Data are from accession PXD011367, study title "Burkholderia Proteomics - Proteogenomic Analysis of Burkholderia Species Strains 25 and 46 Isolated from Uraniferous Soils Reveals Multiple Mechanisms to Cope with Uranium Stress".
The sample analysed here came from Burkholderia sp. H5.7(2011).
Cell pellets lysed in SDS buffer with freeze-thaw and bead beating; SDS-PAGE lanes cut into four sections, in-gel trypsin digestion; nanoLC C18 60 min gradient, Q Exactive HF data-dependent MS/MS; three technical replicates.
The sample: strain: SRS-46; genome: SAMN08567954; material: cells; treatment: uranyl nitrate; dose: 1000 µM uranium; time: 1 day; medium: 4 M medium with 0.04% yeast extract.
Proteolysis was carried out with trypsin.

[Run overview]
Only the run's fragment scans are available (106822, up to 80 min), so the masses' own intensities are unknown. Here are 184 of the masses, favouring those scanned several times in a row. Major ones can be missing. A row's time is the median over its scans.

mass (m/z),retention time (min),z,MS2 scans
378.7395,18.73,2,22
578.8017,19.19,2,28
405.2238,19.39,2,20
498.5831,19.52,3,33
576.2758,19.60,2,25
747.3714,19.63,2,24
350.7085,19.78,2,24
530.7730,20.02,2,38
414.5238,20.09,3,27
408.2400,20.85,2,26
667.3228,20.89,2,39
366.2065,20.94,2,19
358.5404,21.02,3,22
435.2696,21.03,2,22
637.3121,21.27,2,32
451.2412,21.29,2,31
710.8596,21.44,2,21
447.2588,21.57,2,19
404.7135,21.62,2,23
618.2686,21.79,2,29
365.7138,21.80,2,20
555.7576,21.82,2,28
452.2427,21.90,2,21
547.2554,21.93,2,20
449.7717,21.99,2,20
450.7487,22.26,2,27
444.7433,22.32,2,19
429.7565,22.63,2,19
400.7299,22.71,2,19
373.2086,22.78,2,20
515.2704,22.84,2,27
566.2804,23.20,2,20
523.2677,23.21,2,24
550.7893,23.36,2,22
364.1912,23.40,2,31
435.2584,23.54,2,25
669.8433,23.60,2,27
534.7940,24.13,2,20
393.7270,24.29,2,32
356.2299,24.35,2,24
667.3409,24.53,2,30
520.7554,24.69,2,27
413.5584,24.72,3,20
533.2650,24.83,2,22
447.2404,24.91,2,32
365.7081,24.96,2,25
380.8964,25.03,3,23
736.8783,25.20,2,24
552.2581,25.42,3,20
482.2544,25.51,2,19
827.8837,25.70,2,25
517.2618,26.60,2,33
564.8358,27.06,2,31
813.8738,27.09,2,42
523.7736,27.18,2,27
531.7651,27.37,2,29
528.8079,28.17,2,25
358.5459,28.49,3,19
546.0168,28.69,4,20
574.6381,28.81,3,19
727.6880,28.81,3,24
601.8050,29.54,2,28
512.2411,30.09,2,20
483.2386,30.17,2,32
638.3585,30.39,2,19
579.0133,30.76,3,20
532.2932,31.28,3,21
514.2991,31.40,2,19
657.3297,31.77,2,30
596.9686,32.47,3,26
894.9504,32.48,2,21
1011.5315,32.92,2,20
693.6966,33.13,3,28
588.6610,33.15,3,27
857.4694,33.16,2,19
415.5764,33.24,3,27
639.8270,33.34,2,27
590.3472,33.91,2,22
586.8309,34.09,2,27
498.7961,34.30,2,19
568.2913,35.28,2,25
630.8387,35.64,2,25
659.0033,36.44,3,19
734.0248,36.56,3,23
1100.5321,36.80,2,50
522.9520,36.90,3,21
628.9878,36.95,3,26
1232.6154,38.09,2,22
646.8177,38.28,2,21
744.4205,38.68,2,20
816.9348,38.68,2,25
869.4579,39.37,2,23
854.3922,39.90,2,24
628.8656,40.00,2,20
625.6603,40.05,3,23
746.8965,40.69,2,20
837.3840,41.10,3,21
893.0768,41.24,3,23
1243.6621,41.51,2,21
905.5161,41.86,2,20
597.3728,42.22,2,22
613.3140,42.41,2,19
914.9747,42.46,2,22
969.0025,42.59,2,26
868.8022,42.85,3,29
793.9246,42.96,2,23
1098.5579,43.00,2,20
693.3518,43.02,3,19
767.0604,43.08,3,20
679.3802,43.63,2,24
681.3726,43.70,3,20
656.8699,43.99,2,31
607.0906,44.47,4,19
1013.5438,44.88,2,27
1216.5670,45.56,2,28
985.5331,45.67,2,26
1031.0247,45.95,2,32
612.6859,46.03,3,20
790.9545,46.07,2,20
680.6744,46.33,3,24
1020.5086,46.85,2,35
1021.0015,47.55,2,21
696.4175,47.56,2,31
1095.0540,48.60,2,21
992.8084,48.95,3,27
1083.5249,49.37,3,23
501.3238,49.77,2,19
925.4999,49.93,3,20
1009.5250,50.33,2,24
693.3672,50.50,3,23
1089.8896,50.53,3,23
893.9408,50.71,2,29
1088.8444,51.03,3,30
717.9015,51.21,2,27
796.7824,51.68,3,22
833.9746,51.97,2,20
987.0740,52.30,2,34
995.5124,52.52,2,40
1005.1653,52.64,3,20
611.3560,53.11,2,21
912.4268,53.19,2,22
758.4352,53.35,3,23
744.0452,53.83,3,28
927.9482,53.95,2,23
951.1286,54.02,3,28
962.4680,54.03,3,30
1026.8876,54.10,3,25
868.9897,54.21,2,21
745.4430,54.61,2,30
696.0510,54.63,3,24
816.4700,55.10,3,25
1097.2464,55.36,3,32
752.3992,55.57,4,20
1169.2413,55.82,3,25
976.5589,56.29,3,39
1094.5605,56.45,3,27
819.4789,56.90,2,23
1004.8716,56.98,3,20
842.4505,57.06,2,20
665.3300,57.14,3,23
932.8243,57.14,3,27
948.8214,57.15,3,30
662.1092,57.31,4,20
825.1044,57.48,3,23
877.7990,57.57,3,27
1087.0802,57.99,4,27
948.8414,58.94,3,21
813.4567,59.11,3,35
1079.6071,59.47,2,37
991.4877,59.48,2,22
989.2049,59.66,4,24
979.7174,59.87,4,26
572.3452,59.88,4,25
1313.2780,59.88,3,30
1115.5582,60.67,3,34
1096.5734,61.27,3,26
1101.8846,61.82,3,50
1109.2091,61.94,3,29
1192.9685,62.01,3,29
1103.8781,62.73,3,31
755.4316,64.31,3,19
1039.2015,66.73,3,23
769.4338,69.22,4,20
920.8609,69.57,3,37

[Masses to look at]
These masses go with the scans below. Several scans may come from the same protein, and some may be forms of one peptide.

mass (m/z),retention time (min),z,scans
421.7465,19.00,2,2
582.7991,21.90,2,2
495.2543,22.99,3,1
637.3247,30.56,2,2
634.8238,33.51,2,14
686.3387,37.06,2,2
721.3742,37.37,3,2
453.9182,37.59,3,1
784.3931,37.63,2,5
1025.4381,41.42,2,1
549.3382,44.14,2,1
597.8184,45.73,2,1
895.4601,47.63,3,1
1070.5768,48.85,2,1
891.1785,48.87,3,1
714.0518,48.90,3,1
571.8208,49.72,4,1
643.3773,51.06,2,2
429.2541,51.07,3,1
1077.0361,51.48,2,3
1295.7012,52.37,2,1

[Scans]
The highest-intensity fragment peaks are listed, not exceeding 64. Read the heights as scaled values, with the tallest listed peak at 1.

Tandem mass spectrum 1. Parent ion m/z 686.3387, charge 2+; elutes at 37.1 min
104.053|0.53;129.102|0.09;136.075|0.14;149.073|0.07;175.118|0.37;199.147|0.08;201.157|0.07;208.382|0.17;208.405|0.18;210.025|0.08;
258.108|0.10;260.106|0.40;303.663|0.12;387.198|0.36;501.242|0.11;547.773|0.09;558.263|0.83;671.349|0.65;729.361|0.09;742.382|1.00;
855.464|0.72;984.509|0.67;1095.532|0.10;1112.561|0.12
Identified fragments:
742.382 y(7)
558.263 y(5)
855.464 y(8)
984.509 y(9)
671.349 y(6)
104.053 immonium M
260.106 b(3)
175.118 y(1)
387.198 y(3)
1112.561 y(10)
501.242 y(4)
258.108 internal QE
1095.532 y(10)-NH3
ID: GAMQELALGNPDR [99%]

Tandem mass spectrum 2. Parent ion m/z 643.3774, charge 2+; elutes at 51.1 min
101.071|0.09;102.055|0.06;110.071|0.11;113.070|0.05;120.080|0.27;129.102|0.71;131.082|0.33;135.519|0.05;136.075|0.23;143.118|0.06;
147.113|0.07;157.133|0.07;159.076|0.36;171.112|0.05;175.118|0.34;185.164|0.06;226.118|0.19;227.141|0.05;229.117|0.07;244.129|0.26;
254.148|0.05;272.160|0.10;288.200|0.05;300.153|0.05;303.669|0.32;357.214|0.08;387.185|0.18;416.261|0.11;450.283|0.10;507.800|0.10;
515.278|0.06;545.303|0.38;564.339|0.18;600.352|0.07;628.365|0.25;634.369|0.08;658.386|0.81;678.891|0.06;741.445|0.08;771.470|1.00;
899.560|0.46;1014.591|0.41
Identified fragments:
771.470 y(6)
658.386 y(5)
899.560 y(7)
1014.591 y(8)
545.303 y(4)
159.076 b(2)
175.118 y(1)
131.082 a(2)
244.129 internal DK
628.365 b(6)
387.185 b(4)
564.339 y(9)²⁺
416.261 y(3)
450.283 y(7)²⁺
507.800 y(8)²⁺
272.160 b(3)
101.071 immonium Q
357.214 internal LDK
634.369 precursor-H2O²⁺
741.445 b(7)
229.117 internal LD
102.055 immonium E
515.278 b(5)
254.148 b(3)-H2O
300.153 internal ALD
288.200 y(2)
ID: SALDKLLEQIR [99%]

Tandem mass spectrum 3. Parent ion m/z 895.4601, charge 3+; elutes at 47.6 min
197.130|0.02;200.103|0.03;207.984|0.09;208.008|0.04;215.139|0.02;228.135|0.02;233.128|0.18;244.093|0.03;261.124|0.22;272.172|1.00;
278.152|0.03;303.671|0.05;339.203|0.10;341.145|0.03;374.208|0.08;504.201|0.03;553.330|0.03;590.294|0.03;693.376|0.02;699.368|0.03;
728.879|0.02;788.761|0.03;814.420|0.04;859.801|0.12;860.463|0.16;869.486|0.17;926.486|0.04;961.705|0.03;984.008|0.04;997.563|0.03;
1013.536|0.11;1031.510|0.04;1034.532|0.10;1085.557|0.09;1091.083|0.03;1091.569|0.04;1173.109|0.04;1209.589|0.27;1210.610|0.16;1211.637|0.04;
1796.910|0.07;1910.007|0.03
Identified fragments:
272.172 y(2)
261.124 internal PY
233.128 internal PY-CO
869.486 y(8)
860.463 y(16)-H2O²⁺
1034.532 y(19)²⁺
374.208 internal PYI
814.420 y(22)³⁺
926.486 y(17)²⁺
984.008 y(18)²⁺
997.563 y(9)
504.201 b(5)
244.093 b(3)
1091.083 y(20)²⁺
699.368 y(6)
341.145 b(4)
215.139 internal IT
ID: DGAPYITDNGNEIIDVKGLQIADPR [90%]

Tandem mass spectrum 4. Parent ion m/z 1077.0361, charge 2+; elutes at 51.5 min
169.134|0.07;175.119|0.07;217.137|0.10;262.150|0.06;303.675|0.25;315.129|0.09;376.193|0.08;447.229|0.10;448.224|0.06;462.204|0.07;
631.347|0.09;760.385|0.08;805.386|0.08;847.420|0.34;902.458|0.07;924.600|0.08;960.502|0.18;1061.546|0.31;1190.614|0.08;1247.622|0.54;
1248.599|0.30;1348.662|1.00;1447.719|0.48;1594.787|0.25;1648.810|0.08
Identified fragments:
1348.662 y(13)
1247.622 y(12)
1447.719 y(14)
847.420 y(8)
1061.546 y(10)
1594.787 y(15)
960.502 y(9)
217.137 a(2)
447.229 y(4)
631.347 y(6)
315.129 internal GEQ
760.385 y(7)
1190.614 y(11)
376.193 y(3)
805.386 b(7)
175.119 y(1)
262.150 y(2)
ID: LMGEQFVTGETISEALANSR [99%]

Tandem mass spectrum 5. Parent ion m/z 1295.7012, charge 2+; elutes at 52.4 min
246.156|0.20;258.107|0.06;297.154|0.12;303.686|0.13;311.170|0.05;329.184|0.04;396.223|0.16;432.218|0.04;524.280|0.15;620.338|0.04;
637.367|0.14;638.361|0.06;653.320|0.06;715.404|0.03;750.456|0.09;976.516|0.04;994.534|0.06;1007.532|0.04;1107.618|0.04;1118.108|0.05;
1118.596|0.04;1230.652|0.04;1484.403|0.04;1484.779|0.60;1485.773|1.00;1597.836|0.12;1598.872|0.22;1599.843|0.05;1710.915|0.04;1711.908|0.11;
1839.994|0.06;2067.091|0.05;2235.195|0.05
Identified fragments:
1485.773 y(16) M+1
1484.779 y(16)
246.156 y(2)
396.223 internal PAGAV
524.280 internal PAGAVQ
297.154 internal PAGA
1597.836 y(17)
653.320 b(8)
258.107 b(3)
432.218 y(4)
1710.915 y(18)
976.516 b(11)-NH3
715.404 y(7)
ID: EAGVPAGAVQLLPGTGETVGAALVADAR [90%]

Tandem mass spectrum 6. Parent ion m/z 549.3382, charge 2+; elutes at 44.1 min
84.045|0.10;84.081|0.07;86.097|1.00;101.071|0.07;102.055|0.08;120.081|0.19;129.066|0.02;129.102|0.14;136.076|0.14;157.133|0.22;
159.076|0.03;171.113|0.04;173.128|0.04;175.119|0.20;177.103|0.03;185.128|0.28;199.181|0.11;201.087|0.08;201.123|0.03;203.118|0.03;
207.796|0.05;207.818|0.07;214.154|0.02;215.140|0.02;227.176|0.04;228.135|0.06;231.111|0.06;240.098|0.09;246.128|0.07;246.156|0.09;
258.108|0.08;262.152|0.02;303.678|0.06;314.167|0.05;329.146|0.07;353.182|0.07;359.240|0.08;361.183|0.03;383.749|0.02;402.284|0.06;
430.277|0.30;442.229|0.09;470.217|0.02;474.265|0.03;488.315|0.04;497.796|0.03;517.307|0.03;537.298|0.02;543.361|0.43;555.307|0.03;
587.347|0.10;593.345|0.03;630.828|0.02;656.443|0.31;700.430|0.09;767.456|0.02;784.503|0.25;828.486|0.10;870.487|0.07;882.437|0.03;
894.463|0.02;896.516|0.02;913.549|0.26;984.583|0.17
Identified fragments:
86.097 immonium L/I
543.361 y(5)
656.443 y(6)
430.277 y(4)
185.128 b(2)
913.549 y(8)
784.503 y(7)
157.133 a(2)
175.119 y(1)
984.583 y(9)
199.181 internal LL-CO
84.045 immonium E-H2O
240.098 internal EQ-H2O
442.229 b(4)
246.156 y(2)
359.240 y(3)
102.055 immonium E
258.108 internal EQ
201.087 internal AE
101.071 immonium Q
329.146 internal AEQ
227.176 internal LL
896.516 y(8)-NH3
537.298 b(5)-H2O
ID: LAEQLLALAR [99%]

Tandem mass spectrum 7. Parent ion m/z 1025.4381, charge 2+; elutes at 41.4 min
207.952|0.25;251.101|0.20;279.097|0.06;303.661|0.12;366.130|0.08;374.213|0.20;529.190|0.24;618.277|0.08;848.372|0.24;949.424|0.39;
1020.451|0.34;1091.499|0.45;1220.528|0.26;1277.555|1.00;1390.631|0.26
Identified fragments:
1277.555 y(12)
1091.499 y(10)
949.424 y(8)
1020.451 y(9)
1390.631 y(13)
1220.528 y(11)
529.190 b(4)
848.372 y(7)
251.101 b(2)
374.213 y(3)
366.130 internal SYD
618.277 y(5)
279.097 internal YD
ID: YSYDMLGEAATTEEDAQR [99%]

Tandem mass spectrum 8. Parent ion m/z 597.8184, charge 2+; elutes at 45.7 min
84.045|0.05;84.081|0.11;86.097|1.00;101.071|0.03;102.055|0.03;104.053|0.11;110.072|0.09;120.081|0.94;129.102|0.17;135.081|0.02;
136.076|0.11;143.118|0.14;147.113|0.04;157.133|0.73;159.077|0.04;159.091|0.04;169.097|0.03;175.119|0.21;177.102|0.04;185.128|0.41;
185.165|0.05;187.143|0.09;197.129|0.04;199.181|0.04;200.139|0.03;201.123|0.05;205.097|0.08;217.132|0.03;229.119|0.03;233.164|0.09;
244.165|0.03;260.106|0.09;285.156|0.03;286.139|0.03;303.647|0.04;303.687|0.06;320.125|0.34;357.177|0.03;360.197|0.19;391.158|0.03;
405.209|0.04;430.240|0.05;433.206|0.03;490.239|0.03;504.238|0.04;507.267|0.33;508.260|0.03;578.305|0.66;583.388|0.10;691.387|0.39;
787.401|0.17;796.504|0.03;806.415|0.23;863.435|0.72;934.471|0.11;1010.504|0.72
Identified fragments:
86.097 immonium L/I
120.081 immonium F
157.133 a(2)
1010.504 y(9)
863.435 y(8)
578.305 y(5)
185.128 b(2)
691.387 y(6)
320.125 internal FGD
507.267 y(4)
806.415 y(7)
175.119 y(1)
360.197 y(3)
205.097 internal FG
201.123 internal DI-CO
84.045 immonium Q-NH3
177.102 internal FG-CO
490.239 y(4)-NH3
229.119 internal DI
286.139 internal GDI
357.177 internal GDIA
433.206 internal LFGD
101.071 immonium Q
ID: ALFGDIAFGQR [99%]

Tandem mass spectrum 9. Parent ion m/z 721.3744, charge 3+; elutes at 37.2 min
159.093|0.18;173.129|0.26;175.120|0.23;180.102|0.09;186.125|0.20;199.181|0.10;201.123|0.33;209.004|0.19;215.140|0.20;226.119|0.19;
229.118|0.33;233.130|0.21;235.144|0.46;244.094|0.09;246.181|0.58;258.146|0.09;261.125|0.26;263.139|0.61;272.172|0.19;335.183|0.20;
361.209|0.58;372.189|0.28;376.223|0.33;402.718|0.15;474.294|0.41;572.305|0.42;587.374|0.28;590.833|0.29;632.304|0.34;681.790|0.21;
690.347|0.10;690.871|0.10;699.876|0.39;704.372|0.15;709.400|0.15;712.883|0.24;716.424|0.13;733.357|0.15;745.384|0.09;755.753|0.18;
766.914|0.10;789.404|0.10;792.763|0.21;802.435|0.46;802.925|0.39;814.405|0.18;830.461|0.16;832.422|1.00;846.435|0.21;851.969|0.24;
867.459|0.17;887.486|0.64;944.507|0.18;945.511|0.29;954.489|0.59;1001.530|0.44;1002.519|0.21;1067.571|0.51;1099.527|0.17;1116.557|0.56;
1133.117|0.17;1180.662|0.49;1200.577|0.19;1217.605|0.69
Identified fragments:
832.422 b(8)
1217.605 y(11)
887.486 y(8)
246.181 y(2)
361.209 y(3)
1116.557 y(10)
1001.530 y(9)
572.305 b(6)
474.294 y(4)
201.123 b(2)
229.118 internal ID
945.511 b(9)
372.189 internal KDGA
587.374 y(5)
173.129 a(2)
261.125 internal PY
233.130 internal PY-CO
215.140 internal IT
335.183 b(7)²⁺
226.119 internal GAP
1200.577 y(11)-NH3
814.405 b(8)-H2O
1099.527 y(10)-NH3
830.461 y(7)
716.424 y(6)
244.094 internal NE
ID: VTKDGAPYITDNGNEIIDVK [99%]

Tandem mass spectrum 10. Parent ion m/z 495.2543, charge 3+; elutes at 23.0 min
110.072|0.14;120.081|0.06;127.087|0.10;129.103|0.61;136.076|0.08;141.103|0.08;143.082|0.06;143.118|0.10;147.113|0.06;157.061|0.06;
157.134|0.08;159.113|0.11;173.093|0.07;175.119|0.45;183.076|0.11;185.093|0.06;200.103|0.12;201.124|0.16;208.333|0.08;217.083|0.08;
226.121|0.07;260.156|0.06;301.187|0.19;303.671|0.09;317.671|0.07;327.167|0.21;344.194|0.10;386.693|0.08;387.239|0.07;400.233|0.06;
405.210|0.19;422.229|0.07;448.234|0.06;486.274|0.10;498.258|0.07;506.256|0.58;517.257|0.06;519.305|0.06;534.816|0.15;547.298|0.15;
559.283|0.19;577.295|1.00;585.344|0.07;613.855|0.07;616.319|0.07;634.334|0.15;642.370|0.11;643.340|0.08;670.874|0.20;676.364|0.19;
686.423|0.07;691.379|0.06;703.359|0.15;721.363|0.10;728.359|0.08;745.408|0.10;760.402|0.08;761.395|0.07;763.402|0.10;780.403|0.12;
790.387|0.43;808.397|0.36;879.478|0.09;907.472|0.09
Identified fragments:
577.295 y(5)
506.256 y(4)
175.119 y(1)
790.387 b(8)-H2O
808.397 b(8)
676.364 y(6)
559.283 y(5)-H2O
405.210 y(3)
703.359 b(7)-H2O
634.334 b(6)
547.298 b(5)
780.403 a(8)
721.363 b(7)
763.402 y(7)
907.472 b(9)
136.076 immonium Y
317.671 b(6)²⁺
616.319 b(6)-H2O
173.093 internal AT
448.234 b(4)
519.305 a(5)
ID: YRGAVSSSVATTER [99%]

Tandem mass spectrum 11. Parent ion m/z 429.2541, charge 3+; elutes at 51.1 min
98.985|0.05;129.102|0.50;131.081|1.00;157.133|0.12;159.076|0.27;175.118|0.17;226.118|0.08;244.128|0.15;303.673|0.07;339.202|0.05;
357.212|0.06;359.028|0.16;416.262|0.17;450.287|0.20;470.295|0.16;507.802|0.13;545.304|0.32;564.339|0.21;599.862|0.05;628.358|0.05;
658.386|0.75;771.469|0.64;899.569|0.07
The same neutral mass as scan 2, in a different charge state and at about the same time. Recurring here: scan 2's y(3), y(4), y(5), y(6), y(7), y(7)²⁺, y(8)²⁺ and y(9)²⁺.
Identified fragments:
131.081 a(2)
658.386 y(5)
771.469 y(6)
545.304 y(4)
159.076 b(2)
564.339 y(9)²⁺
450.287 y(7)²⁺
416.262 y(3)
175.118 y(1)
470.295 internal LDKL
244.128 internal DK
507.802 y(8)²⁺
899.569 y(7)
357.212 internal LDK
599.862 y(10)²⁺
628.358 b(6)
ID: SALDKLLEQIR [99%]

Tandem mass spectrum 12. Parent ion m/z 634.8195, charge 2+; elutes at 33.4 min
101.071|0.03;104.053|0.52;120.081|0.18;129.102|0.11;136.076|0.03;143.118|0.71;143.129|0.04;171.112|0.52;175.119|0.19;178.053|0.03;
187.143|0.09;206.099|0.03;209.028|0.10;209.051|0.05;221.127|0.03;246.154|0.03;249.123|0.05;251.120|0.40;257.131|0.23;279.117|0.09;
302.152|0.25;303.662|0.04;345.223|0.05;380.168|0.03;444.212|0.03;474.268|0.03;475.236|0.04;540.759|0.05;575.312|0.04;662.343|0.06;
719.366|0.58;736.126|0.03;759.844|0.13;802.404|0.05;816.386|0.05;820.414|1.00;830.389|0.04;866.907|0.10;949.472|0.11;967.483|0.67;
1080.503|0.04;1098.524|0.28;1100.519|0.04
Identified fragments:
820.414 y(8)
143.118 a(2)
967.483 y(9)
719.366 y(7)
171.112 b(2)
104.053 immonium M
251.120 internal MF-CO
1098.524 y(10)
302.152 b(3)
175.119 y(1)
120.081 immonium F
949.472 y(9)-H2O
279.117 internal MF
662.343 y(6)
249.123 internal FT
802.404 y(8)-H2O
345.223 y(3)
540.759 y(10)-H2O²⁺
575.312 y(5)
475.236 y(9)-H2O²⁺
1080.503 y(10)-H2O
221.127 internal FT-CO
246.154 y(2)
474.268 y(4)
ID: AVMFTGSTEVAR [99%]

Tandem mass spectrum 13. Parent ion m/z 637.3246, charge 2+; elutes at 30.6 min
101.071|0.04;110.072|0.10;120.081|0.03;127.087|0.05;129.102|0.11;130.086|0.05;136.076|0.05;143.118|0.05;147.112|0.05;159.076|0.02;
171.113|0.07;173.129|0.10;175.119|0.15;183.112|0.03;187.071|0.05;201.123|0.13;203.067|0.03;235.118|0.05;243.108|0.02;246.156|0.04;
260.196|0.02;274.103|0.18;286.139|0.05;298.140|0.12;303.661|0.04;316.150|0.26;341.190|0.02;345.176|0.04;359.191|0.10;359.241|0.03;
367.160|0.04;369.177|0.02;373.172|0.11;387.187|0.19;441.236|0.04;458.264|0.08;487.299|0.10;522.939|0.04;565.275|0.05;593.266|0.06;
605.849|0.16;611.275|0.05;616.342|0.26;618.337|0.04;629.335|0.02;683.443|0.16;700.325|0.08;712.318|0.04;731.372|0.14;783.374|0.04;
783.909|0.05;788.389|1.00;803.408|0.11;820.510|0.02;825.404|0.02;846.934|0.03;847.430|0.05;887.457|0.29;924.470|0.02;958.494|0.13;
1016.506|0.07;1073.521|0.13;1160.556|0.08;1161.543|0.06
Identified fragments:
788.389 y(7)
887.457 y(8)
316.150 b(3)
387.187 b(4)
274.103 internal SDA
175.119 y(1)
1073.521 y(10)
958.494 y(9)
201.123 b(2)
298.140 b(3)-H2O
373.172 internal SDAV
359.191 a(4)
173.129 a(2)
1160.556 y(11)
700.325 y(6)-NH3
171.113 internal AV
187.071 internal DA
143.118 internal AV-CO
286.139 internal DAV
101.071 immonium Q
183.112 b(2)-H2O
203.067 internal SD
159.076 internal DA-CO
369.177 b(4)-H2O
ID: LSDAVADALQDR [99%]

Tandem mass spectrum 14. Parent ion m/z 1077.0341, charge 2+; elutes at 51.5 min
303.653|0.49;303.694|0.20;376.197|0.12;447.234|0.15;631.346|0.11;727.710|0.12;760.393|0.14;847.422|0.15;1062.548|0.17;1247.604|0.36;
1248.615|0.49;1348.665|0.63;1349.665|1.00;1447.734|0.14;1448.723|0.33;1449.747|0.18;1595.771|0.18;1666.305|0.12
Same precursor as scan 4 and at about the same time. The peaks in common include scan 4's y(3), y(4), y(6), y(7), y(8), y(12), y(13) and y(14).
Identified fragments:
1349.665 y(13) M+1
1348.665 y(13)
1248.615 y(12) M+1
1247.604 y(12)
847.422 y(8)
447.234 y(4)
760.393 y(7)
1447.734 y(14)
376.197 y(3)
631.346 y(6)
ID: LMGEQFVTGETISEALANSR [90%]

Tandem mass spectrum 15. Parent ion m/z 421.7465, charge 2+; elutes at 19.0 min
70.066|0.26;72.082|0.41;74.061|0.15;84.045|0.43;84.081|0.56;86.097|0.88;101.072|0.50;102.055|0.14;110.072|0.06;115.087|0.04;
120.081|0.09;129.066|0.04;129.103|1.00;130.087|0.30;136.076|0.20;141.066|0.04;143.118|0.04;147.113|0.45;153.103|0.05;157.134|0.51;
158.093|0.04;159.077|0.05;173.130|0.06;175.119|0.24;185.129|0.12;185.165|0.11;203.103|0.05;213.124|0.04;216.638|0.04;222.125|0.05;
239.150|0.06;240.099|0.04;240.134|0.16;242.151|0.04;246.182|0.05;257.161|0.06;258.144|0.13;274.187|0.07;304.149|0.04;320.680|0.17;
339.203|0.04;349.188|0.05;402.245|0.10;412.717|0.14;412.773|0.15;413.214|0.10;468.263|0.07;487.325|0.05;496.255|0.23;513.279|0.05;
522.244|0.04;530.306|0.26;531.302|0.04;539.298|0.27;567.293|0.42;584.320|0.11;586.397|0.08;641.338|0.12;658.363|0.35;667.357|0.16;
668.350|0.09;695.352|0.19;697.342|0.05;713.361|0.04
Identified fragments: no ion series assigned
ID: unidentified

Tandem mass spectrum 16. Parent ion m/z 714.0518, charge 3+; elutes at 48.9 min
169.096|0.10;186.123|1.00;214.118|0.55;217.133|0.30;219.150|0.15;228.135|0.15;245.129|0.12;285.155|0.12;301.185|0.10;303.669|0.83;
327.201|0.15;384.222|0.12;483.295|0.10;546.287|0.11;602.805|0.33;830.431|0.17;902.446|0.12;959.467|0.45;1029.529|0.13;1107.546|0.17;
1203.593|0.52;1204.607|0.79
Identified fragments:
186.123 a(2)
214.118 b(2)
1203.593 y(13)
959.467 y(11)
217.133 internal PF-CO
327.201 b(3)
228.135 internal VQ
285.155 internal GVQ
384.222 b(4)
245.129 internal PF
902.446 y(10)
546.287 y(6)
301.185 y(3)
ID: NVIGAVVGVQPFGGEGLSGTGPK [90%]

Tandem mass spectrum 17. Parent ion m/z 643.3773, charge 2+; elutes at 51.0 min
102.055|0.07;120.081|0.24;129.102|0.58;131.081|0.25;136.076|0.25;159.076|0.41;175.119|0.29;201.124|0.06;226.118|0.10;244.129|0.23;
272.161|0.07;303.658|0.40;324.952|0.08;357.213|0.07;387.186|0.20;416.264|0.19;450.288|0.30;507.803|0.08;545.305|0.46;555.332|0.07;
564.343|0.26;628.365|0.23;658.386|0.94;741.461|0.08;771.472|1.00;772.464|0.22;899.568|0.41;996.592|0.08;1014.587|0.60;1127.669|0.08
Same precursor as scan 2 and at about the same time. Recurring here: that scan's y(4), y(5), y(6), y(7), y(7)²⁺, y(8), y(8)²⁺ and y(9)²⁺.
Identified fragments:
771.472 y(6)
658.386 y(5)
1014.587 y(8)
545.305 y(4)
899.568 y(7)
159.076 b(2)
450.288 y(7)²⁺
175.119 y(1)
564.343 y(9)²⁺
131.081 a(2)
628.365 b(6)
244.129 internal DK
387.186 b(4)
416.264 y(3)
507.803 y(8)²⁺
996.592 y(8)-H2O
1127.669 y(9)
741.461 b(7)
555.332 y(9)-H2O²⁺
272.161 b(3)
357.213 internal LDK
102.055 immonium E
ID: SALDKLLEQIR [99%]

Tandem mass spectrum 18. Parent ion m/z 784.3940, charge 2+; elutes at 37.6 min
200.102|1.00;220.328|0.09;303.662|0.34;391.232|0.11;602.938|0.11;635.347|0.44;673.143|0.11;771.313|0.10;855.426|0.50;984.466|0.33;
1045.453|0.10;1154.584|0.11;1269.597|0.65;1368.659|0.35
Identified fragments:
200.102 b(2)
1269.597 y(11)
855.426 y(7)
635.347 y(5)
1368.659 y(12)
984.466 y(8)
1154.584 y(10)
ID: AQVDGLEGYPVYTR [90%]

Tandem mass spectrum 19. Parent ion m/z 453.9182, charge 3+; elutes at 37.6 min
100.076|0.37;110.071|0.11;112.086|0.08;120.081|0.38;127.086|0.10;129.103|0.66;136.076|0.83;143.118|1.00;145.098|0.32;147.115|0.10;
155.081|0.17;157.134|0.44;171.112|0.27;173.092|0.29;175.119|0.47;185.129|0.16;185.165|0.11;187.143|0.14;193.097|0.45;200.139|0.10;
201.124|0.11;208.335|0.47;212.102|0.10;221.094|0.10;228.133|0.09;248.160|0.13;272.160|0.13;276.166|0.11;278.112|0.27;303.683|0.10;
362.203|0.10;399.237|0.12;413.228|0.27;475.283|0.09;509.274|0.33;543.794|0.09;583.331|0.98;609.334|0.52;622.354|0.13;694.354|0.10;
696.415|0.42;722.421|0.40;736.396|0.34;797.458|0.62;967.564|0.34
Identified fragments:
583.331 y(5)
136.076 immonium Y
797.458 y(7)
175.119 y(1)
193.097 internal GY-CO
696.415 y(6)
967.564 y(9)
145.098 a(2)
173.092 b(2)
278.112 internal GYG
413.228 y(3)
155.081 b(2)-H2O
272.160 internal GLT
399.237 y(7)²⁺
110.071 immonium H
276.166 y(2)
212.102 b(3)-H2O
221.094 internal GY
475.283 y(9)-H2O²⁺
112.086 immonium R-NH3
ID: ATGYGLTLGIHTR [99%]
Further peaks fit a co-eluting peptide: GLNIFNTK, 2+, precursor 453.76. Ions: y(1) 147.115, b(2) 171.112, y(2) 248.160, y(3) 362.203, y(4) 509.274, y(5) 622.354, y(6) 736.396

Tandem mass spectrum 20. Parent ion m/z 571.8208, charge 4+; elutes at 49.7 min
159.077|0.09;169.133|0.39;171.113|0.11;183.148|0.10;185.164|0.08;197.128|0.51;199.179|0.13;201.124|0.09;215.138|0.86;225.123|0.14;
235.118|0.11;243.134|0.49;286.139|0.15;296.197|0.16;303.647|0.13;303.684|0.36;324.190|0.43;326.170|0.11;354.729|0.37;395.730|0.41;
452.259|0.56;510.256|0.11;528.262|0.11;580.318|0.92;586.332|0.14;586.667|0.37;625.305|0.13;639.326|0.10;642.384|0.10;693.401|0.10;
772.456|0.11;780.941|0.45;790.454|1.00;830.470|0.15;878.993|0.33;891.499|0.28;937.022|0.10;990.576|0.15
Identified fragments:
790.454 y(8)
580.318 y(6)
215.138 a(2)
452.259 y(4)
197.128 internal PV
243.134 b(2)
324.190 b(3)-H2O
395.730 y(8)²⁺
169.133 internal PV-CO
296.197 internal VVP
286.139 internal VAD
225.123 b(2)-H2O
510.256 b(5)-H2O
528.262 b(5)
235.118 internal PH
326.170 internal PVE
171.113 internal VA
639.326 b(12)-NH3²⁺
693.401 y(7)
201.124 y(2)-NH3
ID: ELVADPVEEALKVVPLGAPHAK isolated at M+2 [90%]

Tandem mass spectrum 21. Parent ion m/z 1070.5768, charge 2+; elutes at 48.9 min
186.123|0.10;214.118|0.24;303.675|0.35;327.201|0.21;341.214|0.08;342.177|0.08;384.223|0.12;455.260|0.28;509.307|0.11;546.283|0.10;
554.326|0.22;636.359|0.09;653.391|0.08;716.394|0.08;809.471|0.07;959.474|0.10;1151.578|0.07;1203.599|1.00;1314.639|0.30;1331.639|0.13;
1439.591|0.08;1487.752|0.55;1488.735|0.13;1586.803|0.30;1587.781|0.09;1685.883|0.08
The same neutral mass as scan 16, at another charge and at about the same time. Shared peaks include that scan's b(2), b(3), b(4), y(6), y(11) and y(13).
Identified fragments:
1203.599 y(13)
1487.752 y(16)
1586.803 y(17)
1314.639 y(14)-NH3
455.260 b(5)
214.118 b(2)
554.326 b(6)
327.201 b(3)
1331.639 y(14)
384.223 b(4)
186.123 a(2)
546.283 y(6)
959.474 y(11)
636.359 b(7)-NH3
716.394 y(8)
1685.883 y(18)
653.391 b(7)
341.214 internal VIGA
ID: NVIGAVVGVQPFGGEGLSGTGPK [99%]

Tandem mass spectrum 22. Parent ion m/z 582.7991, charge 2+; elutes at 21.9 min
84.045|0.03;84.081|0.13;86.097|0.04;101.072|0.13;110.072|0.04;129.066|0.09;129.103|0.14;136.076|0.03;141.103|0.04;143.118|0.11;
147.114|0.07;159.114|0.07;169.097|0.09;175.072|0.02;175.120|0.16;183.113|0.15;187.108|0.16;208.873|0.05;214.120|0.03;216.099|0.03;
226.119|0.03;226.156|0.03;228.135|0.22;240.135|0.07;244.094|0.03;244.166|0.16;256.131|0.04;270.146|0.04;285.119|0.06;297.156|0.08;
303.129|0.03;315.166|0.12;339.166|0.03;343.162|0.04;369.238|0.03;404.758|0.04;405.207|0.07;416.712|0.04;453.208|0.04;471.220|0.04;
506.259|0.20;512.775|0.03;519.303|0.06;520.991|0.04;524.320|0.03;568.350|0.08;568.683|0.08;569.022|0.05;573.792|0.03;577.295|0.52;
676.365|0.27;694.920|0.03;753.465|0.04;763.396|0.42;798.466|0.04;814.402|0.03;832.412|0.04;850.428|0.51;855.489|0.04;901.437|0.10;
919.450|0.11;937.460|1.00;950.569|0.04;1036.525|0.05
Against scan 10, the neutral mass is about 319.16 Da lighter. The peaks in common include scan 10's y(1), y(3), y(4), y(5), y(6) and y(7). Moved by the same mass: scan 10's b(5) to 228.135 (b(3) here).
Identified fragments:
937.460 y(9)
577.295 y(5)
850.428 y(8)
763.396 y(7)
676.365 y(6)
228.135 b(3)
506.259 y(4)
187.108 internal VS
175.120 y(1)
101.072 a(2)
315.166 b(4)
919.450 y(9)-H2O
129.066 b(2)
169.097 internal VS-H2O
297.156 b(4)-H2O
405.207 y(3)
159.114 internal VS-CO
1036.525 y(10)
416.712 y(8)-H2O²⁺
471.220 b(6)-H2O
832.412 y(8)-H2O
84.045 immonium E-H2O
573.792 precursor-H2O²⁺
175.072 internal SS
ID: GAVSSSVATTER [99%]

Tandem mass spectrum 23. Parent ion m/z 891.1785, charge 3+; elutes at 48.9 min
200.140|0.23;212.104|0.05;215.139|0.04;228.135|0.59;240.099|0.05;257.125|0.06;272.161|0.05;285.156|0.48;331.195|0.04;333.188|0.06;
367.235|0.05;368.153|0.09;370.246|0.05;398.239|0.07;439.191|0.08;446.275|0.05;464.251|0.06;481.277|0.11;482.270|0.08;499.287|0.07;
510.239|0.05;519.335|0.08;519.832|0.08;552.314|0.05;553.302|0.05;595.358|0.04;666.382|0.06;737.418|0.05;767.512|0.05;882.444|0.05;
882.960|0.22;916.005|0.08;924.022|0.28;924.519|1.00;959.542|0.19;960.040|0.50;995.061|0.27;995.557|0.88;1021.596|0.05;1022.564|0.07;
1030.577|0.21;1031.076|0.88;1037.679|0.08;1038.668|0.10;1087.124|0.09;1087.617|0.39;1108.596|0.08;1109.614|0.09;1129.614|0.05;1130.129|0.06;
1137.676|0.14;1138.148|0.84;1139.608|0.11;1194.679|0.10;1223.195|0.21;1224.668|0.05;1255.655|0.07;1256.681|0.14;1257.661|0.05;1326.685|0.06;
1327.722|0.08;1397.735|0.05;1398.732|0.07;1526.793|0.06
Identified fragments:
285.156 b(3)
924.022 y(17)²⁺
995.061 y(19)²⁺
1030.577 y(20)²⁺
959.542 y(18)²⁺
481.277 b(5)-H2O
1087.124 y(21)²⁺
499.287 b(5)
666.382 b(7)-NH3
737.418 b(8)-NH3
ID: NGLTLLAAALVVAAFASLALRHGHER [60%]
Further peaks fit a co-eluting peptide: QQQAAFSDTIFVIGTR, 2+, precursor 891.47. Ions: b(2) 257.125, y(3) 333.188, y(4) 446.275, y(10) 1108.596, y(13) 1397.735

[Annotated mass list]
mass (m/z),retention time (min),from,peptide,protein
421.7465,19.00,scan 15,unknown,-
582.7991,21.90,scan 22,GAVSSSVATTER,rpiA
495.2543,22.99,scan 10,YRGAVSSSVATTER,rpiA
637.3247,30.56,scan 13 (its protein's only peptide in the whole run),LSDAVADALQDR,Amino acid adenylation protein (A0A0J5X5F8) (rests on one peptide)
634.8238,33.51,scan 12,AVMFTGSTEVAR,putA
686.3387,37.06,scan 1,GAMQELALGNPDR,putA
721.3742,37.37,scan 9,VTKDGAPYITDNGNEIIDVK,rpiA
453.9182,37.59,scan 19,ATGYGLTLGIHTR,putA
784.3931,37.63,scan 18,AQVDGLEGYPVYTR,putA
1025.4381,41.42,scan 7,YSYDMLGEAATTEEDAQR,putA
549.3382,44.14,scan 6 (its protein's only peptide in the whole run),LAEQLLALAR,histidine kinase (A0A2S8J0U7) (rests on one peptide)
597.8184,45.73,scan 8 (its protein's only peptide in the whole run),ALFGDIAFGQR,Oxidoreductase (A0A2S8IZX2) (rests on one peptide)
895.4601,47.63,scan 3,DGAPYITDNGNEIIDVKGLQIADPR,rpiA
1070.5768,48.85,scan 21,NVIGAVVGVQPFGGEGLSGTGPK,putA
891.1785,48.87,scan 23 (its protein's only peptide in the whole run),NGLTLLAAALVVAAFASLALRHGHER (uncertain),"MFS transporter (A0ABM6P2Q6), if the peptide is right (rests on one peptide)"
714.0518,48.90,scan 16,NVIGAVVGVQPFGGEGLSGTGPK,putA
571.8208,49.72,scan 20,ELVADPVEEALKVVPLGAPHAK isolated at M+2,putA
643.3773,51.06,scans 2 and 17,SALDKLLEQIR,putA
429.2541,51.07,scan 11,SALDKLLEQIR,putA
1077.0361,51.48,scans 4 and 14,LMGEQFVTGETISEALANSR,putA
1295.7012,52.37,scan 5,EAGVPAGAVQLLPGTGETVGAALVADAR,putA

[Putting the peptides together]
- Scans 1, 2, 4, 5, 7, 11, 12, 14, 16, 17, 18, 19, 20 and 21: 10 peptides of Bifunctional protein PutA (putA, A0A102LNN3, Burkholderia ubonensis). These scans cover residues 251-270, 279-296, 442-455, 573-594, 811-838, 841-852, 930-942, 1018-1041 and 1063-1085 of its 1312 residues.
- Scans 3, 9, 10 and 22: 4 peptides of Ribose-5-phosphate isomerase A (rpiA, A0AAE8NDN0, Burkholderia cepacia). These scans cover residues 89-102 and 201-228 of its 270 residues.